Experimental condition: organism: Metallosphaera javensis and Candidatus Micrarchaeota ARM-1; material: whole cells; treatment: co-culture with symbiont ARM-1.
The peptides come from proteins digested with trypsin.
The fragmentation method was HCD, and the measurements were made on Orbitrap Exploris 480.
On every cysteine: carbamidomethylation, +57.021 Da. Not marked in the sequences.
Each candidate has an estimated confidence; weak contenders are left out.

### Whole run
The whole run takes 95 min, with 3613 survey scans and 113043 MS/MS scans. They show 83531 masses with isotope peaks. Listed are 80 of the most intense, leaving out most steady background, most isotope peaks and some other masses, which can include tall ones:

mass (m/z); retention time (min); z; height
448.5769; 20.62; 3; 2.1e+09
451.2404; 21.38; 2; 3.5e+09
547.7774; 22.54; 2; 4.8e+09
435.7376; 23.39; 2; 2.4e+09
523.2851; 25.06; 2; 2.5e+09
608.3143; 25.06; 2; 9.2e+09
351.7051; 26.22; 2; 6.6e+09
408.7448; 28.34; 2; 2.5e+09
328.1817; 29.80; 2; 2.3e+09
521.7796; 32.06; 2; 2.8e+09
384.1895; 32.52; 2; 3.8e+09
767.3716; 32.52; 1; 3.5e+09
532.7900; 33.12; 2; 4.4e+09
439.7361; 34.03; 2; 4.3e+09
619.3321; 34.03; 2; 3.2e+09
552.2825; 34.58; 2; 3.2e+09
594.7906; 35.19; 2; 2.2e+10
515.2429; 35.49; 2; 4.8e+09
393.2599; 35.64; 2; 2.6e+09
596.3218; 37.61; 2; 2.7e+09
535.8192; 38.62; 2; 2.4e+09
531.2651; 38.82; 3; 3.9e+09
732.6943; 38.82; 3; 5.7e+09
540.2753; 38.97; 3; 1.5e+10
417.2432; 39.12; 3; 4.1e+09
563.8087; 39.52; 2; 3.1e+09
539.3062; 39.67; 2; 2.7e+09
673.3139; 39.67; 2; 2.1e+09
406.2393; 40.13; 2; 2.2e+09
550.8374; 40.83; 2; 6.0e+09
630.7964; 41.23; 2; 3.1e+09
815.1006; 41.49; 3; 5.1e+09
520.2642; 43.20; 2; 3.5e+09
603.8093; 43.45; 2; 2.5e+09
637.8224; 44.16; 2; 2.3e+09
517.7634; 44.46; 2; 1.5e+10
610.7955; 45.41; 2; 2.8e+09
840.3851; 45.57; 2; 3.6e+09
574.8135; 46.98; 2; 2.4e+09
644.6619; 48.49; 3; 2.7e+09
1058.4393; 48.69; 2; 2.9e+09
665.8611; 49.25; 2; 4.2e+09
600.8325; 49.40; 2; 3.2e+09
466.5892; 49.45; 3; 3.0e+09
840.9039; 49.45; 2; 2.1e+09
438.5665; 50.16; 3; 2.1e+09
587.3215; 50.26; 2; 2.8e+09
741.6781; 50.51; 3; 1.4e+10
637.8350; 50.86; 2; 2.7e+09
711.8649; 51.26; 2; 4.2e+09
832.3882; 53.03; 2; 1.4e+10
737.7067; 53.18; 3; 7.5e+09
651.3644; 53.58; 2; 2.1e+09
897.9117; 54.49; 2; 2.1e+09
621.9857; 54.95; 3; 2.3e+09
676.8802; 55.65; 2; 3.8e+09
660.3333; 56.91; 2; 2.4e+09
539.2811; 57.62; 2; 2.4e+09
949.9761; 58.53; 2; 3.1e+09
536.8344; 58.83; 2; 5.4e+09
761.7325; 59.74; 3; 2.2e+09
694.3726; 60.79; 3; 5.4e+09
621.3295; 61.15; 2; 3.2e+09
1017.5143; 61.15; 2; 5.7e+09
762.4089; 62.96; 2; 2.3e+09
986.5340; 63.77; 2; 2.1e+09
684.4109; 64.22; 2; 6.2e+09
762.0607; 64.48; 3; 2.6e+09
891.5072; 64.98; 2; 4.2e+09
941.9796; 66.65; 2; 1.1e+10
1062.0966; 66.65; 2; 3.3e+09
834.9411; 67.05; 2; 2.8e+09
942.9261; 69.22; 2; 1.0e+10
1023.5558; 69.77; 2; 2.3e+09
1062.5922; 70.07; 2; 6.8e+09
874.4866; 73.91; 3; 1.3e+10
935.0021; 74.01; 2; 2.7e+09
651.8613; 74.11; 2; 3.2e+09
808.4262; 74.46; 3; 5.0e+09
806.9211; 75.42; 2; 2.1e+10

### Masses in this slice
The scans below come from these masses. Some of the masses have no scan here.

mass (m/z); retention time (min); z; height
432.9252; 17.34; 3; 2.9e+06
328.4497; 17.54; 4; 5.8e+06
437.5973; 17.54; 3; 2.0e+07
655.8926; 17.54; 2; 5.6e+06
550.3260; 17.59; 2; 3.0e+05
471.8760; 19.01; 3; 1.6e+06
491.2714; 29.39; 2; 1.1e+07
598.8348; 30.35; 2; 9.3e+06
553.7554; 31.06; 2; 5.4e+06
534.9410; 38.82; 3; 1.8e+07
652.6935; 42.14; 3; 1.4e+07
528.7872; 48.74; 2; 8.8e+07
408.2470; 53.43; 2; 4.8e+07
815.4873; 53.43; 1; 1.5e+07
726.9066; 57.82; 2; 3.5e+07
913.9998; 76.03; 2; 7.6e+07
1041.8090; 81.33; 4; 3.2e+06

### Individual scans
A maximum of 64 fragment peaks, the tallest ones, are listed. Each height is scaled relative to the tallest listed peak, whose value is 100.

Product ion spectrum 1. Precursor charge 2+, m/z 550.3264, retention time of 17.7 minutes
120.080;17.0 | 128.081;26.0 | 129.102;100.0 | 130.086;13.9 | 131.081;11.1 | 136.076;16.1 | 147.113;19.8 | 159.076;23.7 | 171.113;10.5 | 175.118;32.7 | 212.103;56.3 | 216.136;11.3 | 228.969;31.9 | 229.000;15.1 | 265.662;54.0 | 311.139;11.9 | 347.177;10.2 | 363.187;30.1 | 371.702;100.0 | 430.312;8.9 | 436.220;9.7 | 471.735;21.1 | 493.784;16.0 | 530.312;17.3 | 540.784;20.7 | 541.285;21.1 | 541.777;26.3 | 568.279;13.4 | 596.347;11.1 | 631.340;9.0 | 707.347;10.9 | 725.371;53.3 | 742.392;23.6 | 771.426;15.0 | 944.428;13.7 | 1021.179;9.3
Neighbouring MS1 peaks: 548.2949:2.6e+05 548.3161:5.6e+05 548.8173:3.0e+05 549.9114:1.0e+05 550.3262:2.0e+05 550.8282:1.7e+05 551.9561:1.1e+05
Assigned peaks: nothing assigned
Top hit: unidentified

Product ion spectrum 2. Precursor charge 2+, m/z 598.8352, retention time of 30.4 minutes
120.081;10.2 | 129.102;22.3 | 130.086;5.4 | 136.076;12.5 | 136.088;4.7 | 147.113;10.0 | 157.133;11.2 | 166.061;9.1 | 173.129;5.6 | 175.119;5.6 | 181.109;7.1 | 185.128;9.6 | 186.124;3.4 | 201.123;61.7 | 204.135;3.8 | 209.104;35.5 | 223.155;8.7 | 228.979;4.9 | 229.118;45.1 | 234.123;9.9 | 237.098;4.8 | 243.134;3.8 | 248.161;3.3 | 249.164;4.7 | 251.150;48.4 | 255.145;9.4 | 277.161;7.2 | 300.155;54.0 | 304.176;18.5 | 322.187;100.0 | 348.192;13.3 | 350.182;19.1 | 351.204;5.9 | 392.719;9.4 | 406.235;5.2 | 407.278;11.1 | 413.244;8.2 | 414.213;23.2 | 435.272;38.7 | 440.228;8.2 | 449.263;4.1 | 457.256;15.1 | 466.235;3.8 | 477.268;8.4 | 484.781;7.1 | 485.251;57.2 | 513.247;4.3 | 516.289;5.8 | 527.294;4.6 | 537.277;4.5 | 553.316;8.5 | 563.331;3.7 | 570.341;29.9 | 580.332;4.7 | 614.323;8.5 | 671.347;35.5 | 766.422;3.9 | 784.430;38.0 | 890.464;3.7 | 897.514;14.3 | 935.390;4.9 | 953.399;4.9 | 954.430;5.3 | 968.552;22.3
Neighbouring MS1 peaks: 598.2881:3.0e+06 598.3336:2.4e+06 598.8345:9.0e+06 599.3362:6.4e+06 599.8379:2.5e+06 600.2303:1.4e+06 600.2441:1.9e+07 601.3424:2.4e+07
Assigned peaks:
147.113 y1+ +K
248.161 y2+ +T
477.268 y5+ +ASA
614.323 y6+ +H
671.347 y7+ +G
784.430 y8+ +I
392.719 y8++
897.514 y9+ +I
449.263 y9++
968.552 y10+ +A
484.781 y10++
229.118 b2+ +DI
300.155 b3+ +A
413.244 b4+ +I
129.102 y1-H2O+
130.086 y1-NH3+
766.422 y8-H2O+
201.123 a2+
Top hit: DIAIIGHASATK, secure

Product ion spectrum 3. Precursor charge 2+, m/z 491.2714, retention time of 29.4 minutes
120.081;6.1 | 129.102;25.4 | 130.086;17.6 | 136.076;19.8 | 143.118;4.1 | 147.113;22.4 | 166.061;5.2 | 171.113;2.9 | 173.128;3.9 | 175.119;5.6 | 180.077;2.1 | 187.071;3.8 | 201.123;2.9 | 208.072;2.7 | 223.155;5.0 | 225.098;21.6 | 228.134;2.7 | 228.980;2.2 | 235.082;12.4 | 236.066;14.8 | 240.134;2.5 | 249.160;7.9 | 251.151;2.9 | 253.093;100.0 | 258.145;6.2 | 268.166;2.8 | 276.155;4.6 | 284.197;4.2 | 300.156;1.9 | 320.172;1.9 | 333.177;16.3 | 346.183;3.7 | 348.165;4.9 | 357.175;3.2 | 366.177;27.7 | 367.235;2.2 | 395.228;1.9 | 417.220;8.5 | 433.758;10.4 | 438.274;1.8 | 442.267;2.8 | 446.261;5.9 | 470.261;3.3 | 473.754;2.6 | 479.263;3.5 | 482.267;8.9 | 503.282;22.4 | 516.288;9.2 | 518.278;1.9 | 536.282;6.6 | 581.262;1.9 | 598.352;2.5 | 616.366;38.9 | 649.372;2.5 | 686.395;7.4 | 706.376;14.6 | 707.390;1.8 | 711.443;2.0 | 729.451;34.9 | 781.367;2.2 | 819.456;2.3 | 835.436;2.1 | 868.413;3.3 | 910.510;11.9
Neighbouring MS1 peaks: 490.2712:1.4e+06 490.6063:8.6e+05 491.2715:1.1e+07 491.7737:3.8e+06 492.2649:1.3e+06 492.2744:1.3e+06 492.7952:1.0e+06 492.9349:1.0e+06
Assigned peaks:
147.113 y1+ +K
276.155 y2+ +E
503.282 y4+ +VQ
251.151 b2+ +HL
479.263 b4+ +VE
240.134 b4++
835.436 b7+ +VQE
129.102 y1-H2O+
130.086 y1-NH3+
258.145 y2-H2O+
223.155 a2+
482.267 prec-H2O++
Top hit: HLVEVQEK, probable

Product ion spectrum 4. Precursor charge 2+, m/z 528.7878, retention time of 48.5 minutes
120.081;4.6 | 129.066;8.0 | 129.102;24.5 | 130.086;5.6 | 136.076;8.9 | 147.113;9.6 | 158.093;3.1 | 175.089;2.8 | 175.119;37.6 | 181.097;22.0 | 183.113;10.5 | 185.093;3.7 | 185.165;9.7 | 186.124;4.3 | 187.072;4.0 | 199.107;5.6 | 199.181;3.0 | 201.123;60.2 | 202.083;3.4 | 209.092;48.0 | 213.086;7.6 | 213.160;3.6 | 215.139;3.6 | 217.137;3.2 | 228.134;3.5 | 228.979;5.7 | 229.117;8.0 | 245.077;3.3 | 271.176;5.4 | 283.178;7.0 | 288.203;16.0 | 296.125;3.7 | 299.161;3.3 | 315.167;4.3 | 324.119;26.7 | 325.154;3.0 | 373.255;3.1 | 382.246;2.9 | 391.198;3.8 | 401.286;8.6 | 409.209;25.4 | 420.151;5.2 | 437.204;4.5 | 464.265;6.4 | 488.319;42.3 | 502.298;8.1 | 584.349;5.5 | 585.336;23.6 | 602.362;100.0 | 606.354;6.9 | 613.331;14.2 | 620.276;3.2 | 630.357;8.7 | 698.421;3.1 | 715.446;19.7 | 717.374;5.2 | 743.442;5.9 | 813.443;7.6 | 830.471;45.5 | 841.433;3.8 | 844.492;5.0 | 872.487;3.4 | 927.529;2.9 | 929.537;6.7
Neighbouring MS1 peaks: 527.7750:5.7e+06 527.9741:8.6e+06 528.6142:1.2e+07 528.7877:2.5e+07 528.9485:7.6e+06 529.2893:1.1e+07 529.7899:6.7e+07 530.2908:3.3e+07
Assigned peaks:
175.119 y1+ +R
288.203 y2+ +I
401.286 y3+ +L
488.319 y4+ +S
602.362 y5+ +N
715.446 y6+ +I
830.471 y7+ +D
927.529 y8+ +P
464.265 y8++
158.093 y1-NH3+
271.176 y2-NH3+
584.349 y5-H2O+
585.336 y5-NH3+
698.421 y6-NH3+
813.443 y7-NH3+
209.092 b2-H2O+
324.119 b3-H2O+
437.204 b4-H2O+
199.107 a2+
183.113 SL-H2O internal
185.093 PD-CO internal
201.123 SL internal
202.083 NS internal
213.086 PD internal
228.134 IN internal
229.117 DI internal
315.167 INS internal
Top hit: EPDINSLIR, secure

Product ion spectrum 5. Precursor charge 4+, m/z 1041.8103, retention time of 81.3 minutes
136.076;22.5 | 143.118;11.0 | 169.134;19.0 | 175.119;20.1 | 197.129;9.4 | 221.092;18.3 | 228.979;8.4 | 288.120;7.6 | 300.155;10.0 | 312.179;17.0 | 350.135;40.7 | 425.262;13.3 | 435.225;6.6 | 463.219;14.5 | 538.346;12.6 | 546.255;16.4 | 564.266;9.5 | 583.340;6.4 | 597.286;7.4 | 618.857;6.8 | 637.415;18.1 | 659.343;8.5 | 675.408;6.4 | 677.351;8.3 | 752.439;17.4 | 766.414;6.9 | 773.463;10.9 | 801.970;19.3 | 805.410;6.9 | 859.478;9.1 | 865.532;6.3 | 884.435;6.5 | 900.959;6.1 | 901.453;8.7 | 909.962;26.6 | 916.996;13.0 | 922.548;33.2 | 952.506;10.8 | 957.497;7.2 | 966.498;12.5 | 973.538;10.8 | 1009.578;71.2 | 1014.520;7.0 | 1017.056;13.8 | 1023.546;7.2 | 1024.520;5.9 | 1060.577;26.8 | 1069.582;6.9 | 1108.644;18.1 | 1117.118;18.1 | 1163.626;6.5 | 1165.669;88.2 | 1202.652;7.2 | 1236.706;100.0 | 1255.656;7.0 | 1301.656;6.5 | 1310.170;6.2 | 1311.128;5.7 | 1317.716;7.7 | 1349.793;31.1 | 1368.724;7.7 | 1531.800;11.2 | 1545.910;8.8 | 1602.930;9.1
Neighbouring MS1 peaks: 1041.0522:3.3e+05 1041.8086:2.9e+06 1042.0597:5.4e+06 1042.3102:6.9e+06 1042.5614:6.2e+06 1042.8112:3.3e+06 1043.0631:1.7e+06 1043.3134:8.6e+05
Assigned peaks:
175.119 y1+ +R
312.179 y2+ +H
425.262 y3+ +L
538.346 y4+ +L
637.415 y5+ +V
752.439 y6+ +D
865.532 y7+ +L
922.548 y8+ +G
1009.578 y9+ +S
1108.644 y10+ +V
1165.669 y11+ +G
583.340 y11++
1236.706 y12+ +A
618.857 y12++
1349.793 y13+ +I
1545.910 y15+ +PV
773.463 y15++
1602.930 y16+ +G
801.970 y16++
859.478 y17++ +D
916.996 y18++ +D
973.538 y19++ +L
1017.056 y20++ +S
221.092 b2+ +YG
350.135 b3+ +E
463.219 b4+ +L
435.225 a4+
169.134 PV-CO internal
197.129 PV internal
288.120 TEG internal
300.155 GEL internal
136.076 immonium Y
Top hit: YGELSLQEEINKVTEGILNSLDDGPVIAGVSGLDVLLHR as its M+1 isotope, favoured; or YGELSLQEEINKVTEGILN(deam)SLDDGPVIAGVSGLDVLLHR, outside chance
The extra dalton could be deamidation or an isotope peak.

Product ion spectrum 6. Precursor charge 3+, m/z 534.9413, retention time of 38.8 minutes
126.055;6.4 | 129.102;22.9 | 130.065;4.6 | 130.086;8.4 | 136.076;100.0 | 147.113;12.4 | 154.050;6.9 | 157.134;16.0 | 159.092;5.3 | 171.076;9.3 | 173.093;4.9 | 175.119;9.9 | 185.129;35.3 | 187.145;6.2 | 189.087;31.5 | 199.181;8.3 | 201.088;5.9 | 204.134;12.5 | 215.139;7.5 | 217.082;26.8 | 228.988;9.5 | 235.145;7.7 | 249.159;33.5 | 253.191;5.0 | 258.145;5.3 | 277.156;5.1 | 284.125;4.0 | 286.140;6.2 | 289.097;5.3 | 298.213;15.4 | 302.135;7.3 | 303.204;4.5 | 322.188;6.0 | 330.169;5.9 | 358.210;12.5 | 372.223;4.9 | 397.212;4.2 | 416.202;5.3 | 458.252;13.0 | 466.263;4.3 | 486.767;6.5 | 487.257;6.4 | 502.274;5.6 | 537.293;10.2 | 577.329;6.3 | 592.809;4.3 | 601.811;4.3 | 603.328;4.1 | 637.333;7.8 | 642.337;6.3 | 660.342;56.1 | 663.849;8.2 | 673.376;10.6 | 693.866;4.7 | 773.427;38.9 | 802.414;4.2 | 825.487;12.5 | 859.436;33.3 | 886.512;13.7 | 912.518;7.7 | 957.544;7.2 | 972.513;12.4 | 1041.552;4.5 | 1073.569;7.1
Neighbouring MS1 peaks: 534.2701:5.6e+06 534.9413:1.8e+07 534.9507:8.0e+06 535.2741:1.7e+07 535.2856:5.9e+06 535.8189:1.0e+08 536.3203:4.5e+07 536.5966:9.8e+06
Assigned peaks:
175.119 y1+ +R
458.252 y3+ +PW
673.376 y5+ +SK
802.414 y6+ +E
859.436 y7+ +G
972.513 y8+ +I
486.767 y8++
1073.569 y9+ +T
537.293 y9++
601.811 y10++ +E
637.333 y11++ +A
693.866 y12++ +L
217.082 b2+ +SE
330.169 b3+ +L
592.809 y10-H2O++
189.087 a2+
284.125 AET-H2O internal
302.135 AET internal
159.092 immonium W
Top hit: SELAETIGESKPWR, secure
Probably co-isolated: YIDGLESPLKEPNK/3 at m/z 534.95, with y1+ 147.113, b2+ 277.156, y3+ 358.210, y7+ 825.487, y8+ 912.518, y9+ 1041.552

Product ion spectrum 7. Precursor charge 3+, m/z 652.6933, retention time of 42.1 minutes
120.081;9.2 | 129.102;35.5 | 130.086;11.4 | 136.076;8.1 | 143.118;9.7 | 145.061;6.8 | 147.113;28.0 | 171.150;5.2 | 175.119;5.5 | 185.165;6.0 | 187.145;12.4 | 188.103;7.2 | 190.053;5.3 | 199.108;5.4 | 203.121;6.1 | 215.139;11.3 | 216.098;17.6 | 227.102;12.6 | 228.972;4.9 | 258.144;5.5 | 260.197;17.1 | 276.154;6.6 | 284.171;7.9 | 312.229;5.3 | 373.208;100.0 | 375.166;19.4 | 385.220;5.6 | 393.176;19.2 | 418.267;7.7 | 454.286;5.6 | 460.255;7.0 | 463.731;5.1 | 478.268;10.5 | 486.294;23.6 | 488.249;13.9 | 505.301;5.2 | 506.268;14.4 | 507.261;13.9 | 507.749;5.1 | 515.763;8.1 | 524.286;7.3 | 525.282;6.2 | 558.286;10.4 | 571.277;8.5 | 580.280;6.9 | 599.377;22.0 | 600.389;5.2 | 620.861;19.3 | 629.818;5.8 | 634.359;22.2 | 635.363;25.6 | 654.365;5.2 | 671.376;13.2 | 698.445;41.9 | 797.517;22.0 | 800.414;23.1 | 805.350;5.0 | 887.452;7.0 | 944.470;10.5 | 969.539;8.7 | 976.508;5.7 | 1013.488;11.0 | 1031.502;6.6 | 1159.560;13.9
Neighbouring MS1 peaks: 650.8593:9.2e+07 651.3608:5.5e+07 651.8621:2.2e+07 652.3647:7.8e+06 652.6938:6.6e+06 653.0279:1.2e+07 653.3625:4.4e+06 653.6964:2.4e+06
Assigned peaks:
147.113 y1+ +K
276.154 y2+ +E
373.208 y3+ +P
486.294 y4+ +L
599.377 y5+ +L
698.445 y6+ +V
797.517 y7+ +V
216.098 b2+ +NT
558.286 b5+ +EK(me)A
671.376 b6+ +L
800.414 b7+ +E
887.452 b8+ +S
944.470 b9+ +G
1031.502 b10+ +S
1159.560 b11+ +Q
580.280 b11++
629.818 b12++ +V
129.102 y1-H2O+
130.086 y1-NH3+
258.144 y2-H2O+
454.286 y8-H2O++
463.731 b9-H2O++
1013.488 b10-H2O+
571.277 b11-H2O++
188.103 a2+
145.061 SG internal
199.108 PE-CO internal
227.102 PE internal
312.229 VVL internal
Top hit: NTEK(me)ALESGSQVVLLPEK, favoured; or NTE(me)KALESGSQVVLLPEK, outside chance
Localization is not certain.

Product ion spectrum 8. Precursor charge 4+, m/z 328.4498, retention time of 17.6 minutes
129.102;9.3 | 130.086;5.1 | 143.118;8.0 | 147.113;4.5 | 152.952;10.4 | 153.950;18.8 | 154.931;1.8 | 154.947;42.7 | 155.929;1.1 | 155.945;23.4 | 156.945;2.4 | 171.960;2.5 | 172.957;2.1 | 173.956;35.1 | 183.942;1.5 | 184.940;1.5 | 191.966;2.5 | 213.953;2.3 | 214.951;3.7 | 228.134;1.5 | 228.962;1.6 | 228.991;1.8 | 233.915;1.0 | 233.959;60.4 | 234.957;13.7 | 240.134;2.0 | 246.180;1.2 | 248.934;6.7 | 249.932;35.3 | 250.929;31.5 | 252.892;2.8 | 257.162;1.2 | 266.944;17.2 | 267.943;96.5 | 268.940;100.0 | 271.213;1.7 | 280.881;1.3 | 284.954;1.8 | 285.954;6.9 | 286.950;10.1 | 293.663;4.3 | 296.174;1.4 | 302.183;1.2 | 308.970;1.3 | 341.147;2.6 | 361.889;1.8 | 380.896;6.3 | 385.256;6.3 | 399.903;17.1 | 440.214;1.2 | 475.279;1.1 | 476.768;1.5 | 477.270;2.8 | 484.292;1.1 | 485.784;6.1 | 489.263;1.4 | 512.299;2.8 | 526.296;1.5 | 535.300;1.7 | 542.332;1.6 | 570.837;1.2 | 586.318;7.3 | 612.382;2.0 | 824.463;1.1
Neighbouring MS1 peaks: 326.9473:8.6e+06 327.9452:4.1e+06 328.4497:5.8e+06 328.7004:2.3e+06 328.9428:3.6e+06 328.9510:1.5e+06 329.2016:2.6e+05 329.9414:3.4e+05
Assigned peaks:
147.113 y1+ +K
246.180 y2+ +V
489.263 y4+ +EN
586.318 y5+ +P
293.663 y5++
485.784 y8++ +NK(me)K
542.332 y9++ +I
361.889 y9+++
570.837 y10++ +G
380.896 y10+++
399.903 y11+++ +G
228.134 b3+ +IGG
129.102 y1-H2O+
130.086 y1-NH3+
477.270 y8-NH3++
143.118 a2+
Top hit: IGGINK(me)KPENVK, outside chance; or IGGINKK(me)PENVK, outside chance
Localization is not certain.

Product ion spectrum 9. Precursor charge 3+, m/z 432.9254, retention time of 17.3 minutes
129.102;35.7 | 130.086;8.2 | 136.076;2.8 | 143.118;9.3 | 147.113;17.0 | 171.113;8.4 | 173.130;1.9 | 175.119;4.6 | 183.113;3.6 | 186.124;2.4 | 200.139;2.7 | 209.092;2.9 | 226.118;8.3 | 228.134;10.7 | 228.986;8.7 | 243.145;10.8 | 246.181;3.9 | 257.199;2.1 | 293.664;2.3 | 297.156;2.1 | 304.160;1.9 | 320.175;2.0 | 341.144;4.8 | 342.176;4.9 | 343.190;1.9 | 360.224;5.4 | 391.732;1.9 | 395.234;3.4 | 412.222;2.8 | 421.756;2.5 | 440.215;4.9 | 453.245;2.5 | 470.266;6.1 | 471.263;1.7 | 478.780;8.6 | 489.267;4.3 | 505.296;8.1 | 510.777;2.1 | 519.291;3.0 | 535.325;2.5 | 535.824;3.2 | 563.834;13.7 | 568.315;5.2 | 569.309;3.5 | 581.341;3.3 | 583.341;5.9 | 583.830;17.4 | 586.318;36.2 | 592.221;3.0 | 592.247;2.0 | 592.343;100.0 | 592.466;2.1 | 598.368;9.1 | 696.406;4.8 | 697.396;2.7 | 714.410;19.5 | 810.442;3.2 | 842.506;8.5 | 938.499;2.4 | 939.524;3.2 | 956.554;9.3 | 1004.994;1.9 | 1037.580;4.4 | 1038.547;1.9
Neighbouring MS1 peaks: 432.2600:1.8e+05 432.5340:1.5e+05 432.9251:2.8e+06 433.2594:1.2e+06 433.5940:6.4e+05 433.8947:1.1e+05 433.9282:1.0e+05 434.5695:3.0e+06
Assigned peaks:
147.113 y1+ +K
246.181 y2+ +V
360.224 y3+ +N
489.267 y4+ +E
586.318 y5+ +P
293.664 y5++
714.410 y6+ +K
842.506 y7+ +K
421.756 y7++
956.554 y8+ +N
478.780 y8++
535.325 y9++ +I
563.834 y10++ +G
592.343 y11++ +G
395.234 y11+++
171.113 b2+ +IG
228.134 b3+ +G
129.102 y1-H2O+
130.086 y1-NH3+
568.315 y5-H2O+
696.406 y6-H2O+
697.396 y6-NH3+
939.524 y8-NH3+
470.266 y8-NH3++
583.341 y11-H2O++
583.830 y11-NH3++
143.118 a2+
200.139 a3+
243.145 NK internal
257.199 KK internal
341.144 PEN internal
342.176 GGIN internal
440.215 PENV internal
535.824 y9++ 13C
Top hit: IGGINKKPENVK, secure

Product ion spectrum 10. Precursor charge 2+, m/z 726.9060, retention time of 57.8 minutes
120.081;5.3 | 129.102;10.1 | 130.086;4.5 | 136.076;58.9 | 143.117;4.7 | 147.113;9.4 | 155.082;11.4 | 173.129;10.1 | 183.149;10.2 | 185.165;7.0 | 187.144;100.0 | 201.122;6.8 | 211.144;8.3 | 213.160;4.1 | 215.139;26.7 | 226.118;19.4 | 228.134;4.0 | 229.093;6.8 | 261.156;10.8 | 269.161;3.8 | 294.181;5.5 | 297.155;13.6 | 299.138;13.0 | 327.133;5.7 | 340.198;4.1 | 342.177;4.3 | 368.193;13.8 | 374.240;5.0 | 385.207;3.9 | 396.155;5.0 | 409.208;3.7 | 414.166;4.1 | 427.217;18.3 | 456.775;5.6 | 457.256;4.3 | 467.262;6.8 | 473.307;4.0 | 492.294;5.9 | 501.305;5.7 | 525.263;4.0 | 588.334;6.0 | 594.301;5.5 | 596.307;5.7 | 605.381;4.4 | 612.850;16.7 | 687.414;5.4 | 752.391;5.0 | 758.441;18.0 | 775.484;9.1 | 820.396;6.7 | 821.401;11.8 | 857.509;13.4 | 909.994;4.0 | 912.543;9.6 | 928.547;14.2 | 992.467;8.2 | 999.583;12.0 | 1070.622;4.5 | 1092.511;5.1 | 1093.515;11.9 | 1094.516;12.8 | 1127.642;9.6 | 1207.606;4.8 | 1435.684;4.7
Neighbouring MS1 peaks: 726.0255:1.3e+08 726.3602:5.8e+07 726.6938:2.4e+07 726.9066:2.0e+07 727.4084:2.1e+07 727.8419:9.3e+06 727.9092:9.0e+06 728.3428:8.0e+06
Assigned peaks:
147.113 y1+ +K
261.156 y2+ +N
374.240 y3+ +I
473.307 y4+ +V
588.334 y5+ +D
758.441 y7+ +AV
857.509 y8+ +V
928.547 y9+ +A
999.583 y10+ +A
1070.622 y11+ +A
1127.642 y12+ +G
612.850 y13++ +P
525.263 b6+
596.307 b7+ +A
129.102 y1-H2O+
130.086 y1-NH3+
201.122 a2+
226.118 PGA internal
297.155 PGAA internal
368.193 PGAAA internal
385.207 VAVD internal
467.262 PGAAAV internal
Top hit: LDPGAAAVAVDVINK, secure

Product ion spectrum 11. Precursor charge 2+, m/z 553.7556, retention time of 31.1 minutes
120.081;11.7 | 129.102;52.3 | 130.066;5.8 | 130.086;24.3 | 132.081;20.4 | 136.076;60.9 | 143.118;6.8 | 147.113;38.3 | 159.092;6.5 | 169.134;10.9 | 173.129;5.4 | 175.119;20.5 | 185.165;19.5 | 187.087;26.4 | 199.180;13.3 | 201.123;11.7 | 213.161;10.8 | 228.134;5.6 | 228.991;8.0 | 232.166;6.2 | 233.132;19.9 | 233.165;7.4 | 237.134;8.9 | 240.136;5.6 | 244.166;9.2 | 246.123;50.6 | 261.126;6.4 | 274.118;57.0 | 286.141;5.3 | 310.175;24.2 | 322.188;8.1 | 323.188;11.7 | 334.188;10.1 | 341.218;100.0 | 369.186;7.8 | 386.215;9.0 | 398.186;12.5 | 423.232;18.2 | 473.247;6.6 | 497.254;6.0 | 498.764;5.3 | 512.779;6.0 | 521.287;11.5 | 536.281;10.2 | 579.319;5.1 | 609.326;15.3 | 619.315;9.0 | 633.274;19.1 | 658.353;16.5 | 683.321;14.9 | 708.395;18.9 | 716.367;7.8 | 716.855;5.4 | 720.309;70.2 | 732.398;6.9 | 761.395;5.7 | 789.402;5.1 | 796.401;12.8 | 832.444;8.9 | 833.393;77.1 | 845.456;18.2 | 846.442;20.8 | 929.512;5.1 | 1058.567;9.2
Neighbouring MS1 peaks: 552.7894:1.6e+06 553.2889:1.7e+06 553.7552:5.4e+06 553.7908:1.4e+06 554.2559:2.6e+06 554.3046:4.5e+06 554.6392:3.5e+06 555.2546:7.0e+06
Assigned peaks:
175.119 y1+ +R
386.215 y3+ +PN
473.247 y4+ +S
633.274 y5+ +C
720.309 y6+ +S
833.393 y7+ +L
274.118 b2+ +SW
246.123 a2+
159.092 immonium W
Top hit: SWLSCSPNR, secure

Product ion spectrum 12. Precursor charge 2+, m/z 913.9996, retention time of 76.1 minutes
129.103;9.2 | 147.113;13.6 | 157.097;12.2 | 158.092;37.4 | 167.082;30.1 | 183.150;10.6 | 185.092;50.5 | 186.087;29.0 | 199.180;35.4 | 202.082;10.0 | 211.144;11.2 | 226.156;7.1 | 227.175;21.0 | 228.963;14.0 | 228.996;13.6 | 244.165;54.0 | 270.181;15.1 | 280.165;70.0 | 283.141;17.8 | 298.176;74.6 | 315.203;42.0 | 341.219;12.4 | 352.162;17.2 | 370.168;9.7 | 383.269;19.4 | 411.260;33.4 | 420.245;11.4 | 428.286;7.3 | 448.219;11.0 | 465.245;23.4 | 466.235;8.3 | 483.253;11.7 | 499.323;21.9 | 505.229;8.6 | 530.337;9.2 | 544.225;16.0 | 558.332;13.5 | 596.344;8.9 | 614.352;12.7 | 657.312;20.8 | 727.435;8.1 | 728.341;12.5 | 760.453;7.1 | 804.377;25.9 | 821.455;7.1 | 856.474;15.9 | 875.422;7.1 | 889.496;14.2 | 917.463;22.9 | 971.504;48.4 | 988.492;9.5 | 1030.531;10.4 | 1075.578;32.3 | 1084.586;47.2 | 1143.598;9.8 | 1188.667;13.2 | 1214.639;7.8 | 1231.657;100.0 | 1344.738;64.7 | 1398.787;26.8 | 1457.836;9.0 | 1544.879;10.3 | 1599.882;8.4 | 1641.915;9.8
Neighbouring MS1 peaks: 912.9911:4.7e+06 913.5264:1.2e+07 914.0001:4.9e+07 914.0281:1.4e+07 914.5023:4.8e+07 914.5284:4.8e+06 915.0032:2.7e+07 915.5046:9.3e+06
Assigned peaks:
147.113 y1+ +K
244.165 y2+ +P
315.203 y3+ +A
428.286 y4+ +I
499.323 y5+ +A
614.352 y6+ +D
727.435 y7+ +I
856.474 y8+ +E
1084.586 y10+ +ID
1231.657 y11+ +F
1344.738 y12+ +I
1457.836 y13+ +I
1544.879 y14+ +S
1641.915 y15+ +P
821.455 y15++
186.087 b2+ +NA
283.141 b3+ +P
370.168 b4+ +S
483.253 b5+ +I
596.344 b6+ +I
971.504 b9+ +FID
129.103 y1-H2O+
226.156 y2-H2O+
298.176 y3-NH3+
411.260 y4-NH3+
1214.639 y11-NH3+
352.162 b4-H2O+
465.245 b5-H2O+
466.235 b5-NH3+
158.092 a2+
157.097 PS-CO internal
167.082 PS-H2O internal
185.092 PS internal
199.180 II-CO internal
227.175 II internal
505.229 FIDE internal
558.332 PSIIF internal
Top hit: NAPSIIFIDEIDAIAPK, secure

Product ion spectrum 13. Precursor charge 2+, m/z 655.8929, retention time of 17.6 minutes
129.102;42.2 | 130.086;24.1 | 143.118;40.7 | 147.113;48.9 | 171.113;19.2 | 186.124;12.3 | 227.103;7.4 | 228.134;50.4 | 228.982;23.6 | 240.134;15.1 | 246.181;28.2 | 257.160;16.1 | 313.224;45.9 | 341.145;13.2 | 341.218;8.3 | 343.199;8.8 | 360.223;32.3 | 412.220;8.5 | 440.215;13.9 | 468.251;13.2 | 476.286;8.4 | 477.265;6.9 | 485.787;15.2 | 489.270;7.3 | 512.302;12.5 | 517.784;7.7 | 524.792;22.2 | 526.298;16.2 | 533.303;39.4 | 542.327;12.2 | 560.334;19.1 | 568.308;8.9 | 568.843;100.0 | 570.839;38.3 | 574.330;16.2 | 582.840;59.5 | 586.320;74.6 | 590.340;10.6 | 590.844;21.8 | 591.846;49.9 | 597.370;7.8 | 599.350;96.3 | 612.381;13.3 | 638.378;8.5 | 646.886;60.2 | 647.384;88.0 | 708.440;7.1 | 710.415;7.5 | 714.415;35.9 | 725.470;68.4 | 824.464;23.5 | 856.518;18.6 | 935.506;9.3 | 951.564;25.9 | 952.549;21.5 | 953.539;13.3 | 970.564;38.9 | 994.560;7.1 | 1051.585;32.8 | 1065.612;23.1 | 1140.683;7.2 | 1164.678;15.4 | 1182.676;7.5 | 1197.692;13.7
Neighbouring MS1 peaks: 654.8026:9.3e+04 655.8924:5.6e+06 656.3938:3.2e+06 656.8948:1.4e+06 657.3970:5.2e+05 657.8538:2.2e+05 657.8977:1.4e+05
Against scan 9, this peptide measures about 14.02 Da heavier. Recurring here: scan 9's b2+, b3+, y1+, y2+, y3+, y4+, y5+ and y6+. Shifted by that mass, divided by the ion's charge: that scan's y7+ to 856.518, y8+ to 970.564, y8++ to 485.787, y9++ to 542.327, y10++ to 570.839.
Assigned peaks:
147.113 y1+ +K
246.181 y2+ +V
360.223 y3+ +N
489.270 y4+ +E
586.320 y5+ +P
714.415 y6+ +K
856.518 y7+ +K(me)
970.564 y8+ +N
485.787 y8++
542.327 y9++ +I
1140.683 y10+ +G
570.839 y10++
1197.692 y11+ +G
599.350 y11++
171.113 b2+ +IG
228.134 b3+ +G
341.218 b4+ +I
597.370 b6+ +NK(me)
725.470 b7+ +K
951.564 b9+ +PE
476.286 b9++
1065.612 b10+ +N
533.303 b10++
1164.678 b11+ +V
582.840 b11++
129.102 y1-H2O+
130.086 y1-NH3+
343.199 y3-NH3+
568.308 y5-H2O+
952.549 y8-H2O+
953.539 y8-NH3+
590.340 y11-H2O++
590.844 y11-NH3++
708.440 b7-NH3+
524.792 b10-NH3++
574.330 b11-NH3++
143.118 a2+
313.224 a4+
646.886 prec-H2O++
647.384 prec-NH3++
227.103 PE internal
257.160 NK(me) internal
341.145 PEN internal
440.215 PENV internal
Top hit: IGGINK(me)KPENVK, probable

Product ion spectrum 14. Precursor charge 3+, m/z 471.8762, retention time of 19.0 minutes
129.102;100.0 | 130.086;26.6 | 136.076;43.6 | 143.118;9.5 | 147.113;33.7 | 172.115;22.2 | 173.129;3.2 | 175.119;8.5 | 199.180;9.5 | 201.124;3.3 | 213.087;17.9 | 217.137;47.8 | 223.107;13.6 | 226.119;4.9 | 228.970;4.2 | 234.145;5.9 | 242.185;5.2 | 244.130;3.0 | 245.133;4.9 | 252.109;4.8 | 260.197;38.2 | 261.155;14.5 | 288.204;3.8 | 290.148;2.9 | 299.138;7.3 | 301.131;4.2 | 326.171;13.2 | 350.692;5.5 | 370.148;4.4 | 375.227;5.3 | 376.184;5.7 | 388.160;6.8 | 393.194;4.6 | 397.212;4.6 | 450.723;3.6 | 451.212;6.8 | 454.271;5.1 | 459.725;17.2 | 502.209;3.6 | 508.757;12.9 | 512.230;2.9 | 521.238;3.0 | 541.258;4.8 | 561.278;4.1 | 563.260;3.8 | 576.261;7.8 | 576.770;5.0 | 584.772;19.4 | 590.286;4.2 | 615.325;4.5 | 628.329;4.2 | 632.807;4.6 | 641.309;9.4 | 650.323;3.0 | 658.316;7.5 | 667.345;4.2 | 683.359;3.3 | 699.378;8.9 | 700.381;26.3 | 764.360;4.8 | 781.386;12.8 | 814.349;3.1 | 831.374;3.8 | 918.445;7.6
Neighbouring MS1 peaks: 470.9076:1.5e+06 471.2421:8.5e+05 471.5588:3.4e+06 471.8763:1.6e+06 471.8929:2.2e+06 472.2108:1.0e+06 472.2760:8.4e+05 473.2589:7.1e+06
Assigned peaks:
175.119 y1+ +R
290.148 y2+ +D
563.260 y4+ +SW
831.374 y7+ +PGN
814.349 y7-NH3+
299.138 b4-H2O+
Top hit: GSTAHEPGNSWDR, probable

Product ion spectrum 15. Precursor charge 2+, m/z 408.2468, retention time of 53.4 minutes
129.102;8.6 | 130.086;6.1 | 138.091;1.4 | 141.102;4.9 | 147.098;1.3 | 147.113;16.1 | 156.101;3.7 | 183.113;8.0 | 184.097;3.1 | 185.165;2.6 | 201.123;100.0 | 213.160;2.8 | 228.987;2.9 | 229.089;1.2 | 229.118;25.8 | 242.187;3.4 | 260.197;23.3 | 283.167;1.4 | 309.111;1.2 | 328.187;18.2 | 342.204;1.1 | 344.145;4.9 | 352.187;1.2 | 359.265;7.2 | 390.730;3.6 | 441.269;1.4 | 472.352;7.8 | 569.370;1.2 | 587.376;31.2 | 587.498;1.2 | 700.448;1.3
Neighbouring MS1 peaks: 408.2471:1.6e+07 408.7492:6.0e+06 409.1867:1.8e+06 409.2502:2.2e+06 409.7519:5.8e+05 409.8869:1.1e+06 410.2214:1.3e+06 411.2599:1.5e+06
Assigned peaks:
147.113 y1+ +K
260.197 y2+ +L
359.265 y3+ +V
472.352 y4+ +L
587.376 y5+ +D
229.118 b2+ +DL
344.145 b3+ +D
129.102 y1-H2O+
130.086 y1-NH3+
242.187 y2-H2O+
569.370 y5-H2O+
201.123 a2+
185.165 LV-CO internal
213.160 LV internal
328.187 DLV internal
342.204 LDL internal
441.269 LDLV internal
Top hit: DLDLVLK, probable

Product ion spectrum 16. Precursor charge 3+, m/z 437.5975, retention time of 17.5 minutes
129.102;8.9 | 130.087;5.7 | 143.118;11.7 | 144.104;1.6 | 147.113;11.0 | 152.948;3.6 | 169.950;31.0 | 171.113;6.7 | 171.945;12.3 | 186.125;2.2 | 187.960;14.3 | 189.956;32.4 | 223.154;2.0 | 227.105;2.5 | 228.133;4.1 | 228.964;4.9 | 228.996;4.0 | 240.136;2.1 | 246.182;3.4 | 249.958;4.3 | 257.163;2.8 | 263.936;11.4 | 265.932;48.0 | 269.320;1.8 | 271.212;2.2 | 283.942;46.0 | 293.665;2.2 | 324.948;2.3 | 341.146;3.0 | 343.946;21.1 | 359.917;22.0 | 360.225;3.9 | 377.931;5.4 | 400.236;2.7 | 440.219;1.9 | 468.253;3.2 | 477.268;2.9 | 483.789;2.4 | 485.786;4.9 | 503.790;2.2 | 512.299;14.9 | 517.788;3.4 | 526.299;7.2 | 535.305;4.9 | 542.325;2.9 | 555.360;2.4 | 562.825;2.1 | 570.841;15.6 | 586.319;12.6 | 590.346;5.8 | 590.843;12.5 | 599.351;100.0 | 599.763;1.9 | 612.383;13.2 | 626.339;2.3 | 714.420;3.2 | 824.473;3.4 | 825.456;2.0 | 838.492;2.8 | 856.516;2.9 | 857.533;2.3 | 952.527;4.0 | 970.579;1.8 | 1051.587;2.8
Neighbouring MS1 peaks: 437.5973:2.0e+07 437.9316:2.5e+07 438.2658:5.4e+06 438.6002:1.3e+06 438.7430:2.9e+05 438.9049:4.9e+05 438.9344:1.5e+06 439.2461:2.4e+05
The same neutral mass as scan 13, in a different charge state and at about the same time. Shared peaks include scan 13's y5+, y6+, y7+, y8+, y8++, y9++, y10++ and y11++.
Assigned peaks:
147.113 y1+ +K
246.182 y2+ +V
360.225 y3+ +N
586.319 y5+ +PE
293.665 y5++
714.420 y6+ +K
856.516 y7+ +K(me)
970.579 y8+ +N
485.786 y8++
542.325 y9++ +I
570.841 y10++ +G
599.351 y11++ +G
171.113 b2+ +IG
228.133 b3+ +G
129.102 y1-H2O+
130.087 y1-NH3+
477.268 y8-NH3++
590.346 y11-H2O++
590.843 y11-NH3++
143.118 a2+
341.146 PEN internal
Top hit: IGGINK(me)KPENVK, favoured; or IGGINKK(me)PENVK, outside chance
Localization is not certain.

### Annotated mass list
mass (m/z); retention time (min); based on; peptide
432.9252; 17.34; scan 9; IGGINKKPENVK
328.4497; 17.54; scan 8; IGGINK(me)KPENVK (only a guess)
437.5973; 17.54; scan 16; IGGINK(me)KPENVK (site uncertain)
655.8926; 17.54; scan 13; IGGINK(me)KPENVK
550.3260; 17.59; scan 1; no label
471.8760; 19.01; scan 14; GSTAHEPGNSWDR
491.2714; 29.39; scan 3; HLVEVQEK
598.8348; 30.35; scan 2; DIAIIGHASATK
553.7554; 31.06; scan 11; SWLSCSPNR
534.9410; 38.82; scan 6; SELAETIGESKPWR
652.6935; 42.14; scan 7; NTEK(me)ALESGSQVVLLPEK (site uncertain)
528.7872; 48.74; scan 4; EPDINSLIR
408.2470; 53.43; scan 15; DLDLVLK
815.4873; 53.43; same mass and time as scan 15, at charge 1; DLDLVLK
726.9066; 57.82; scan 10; LDPGAAAVAVDVINK
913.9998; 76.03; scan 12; NAPSIIFIDEIDAIAPK
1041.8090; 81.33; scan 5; YGELSLQEEINKVTEGILNSLDDGPVIAGVSGLDVLLHR as its M+1 isotope (uncertain)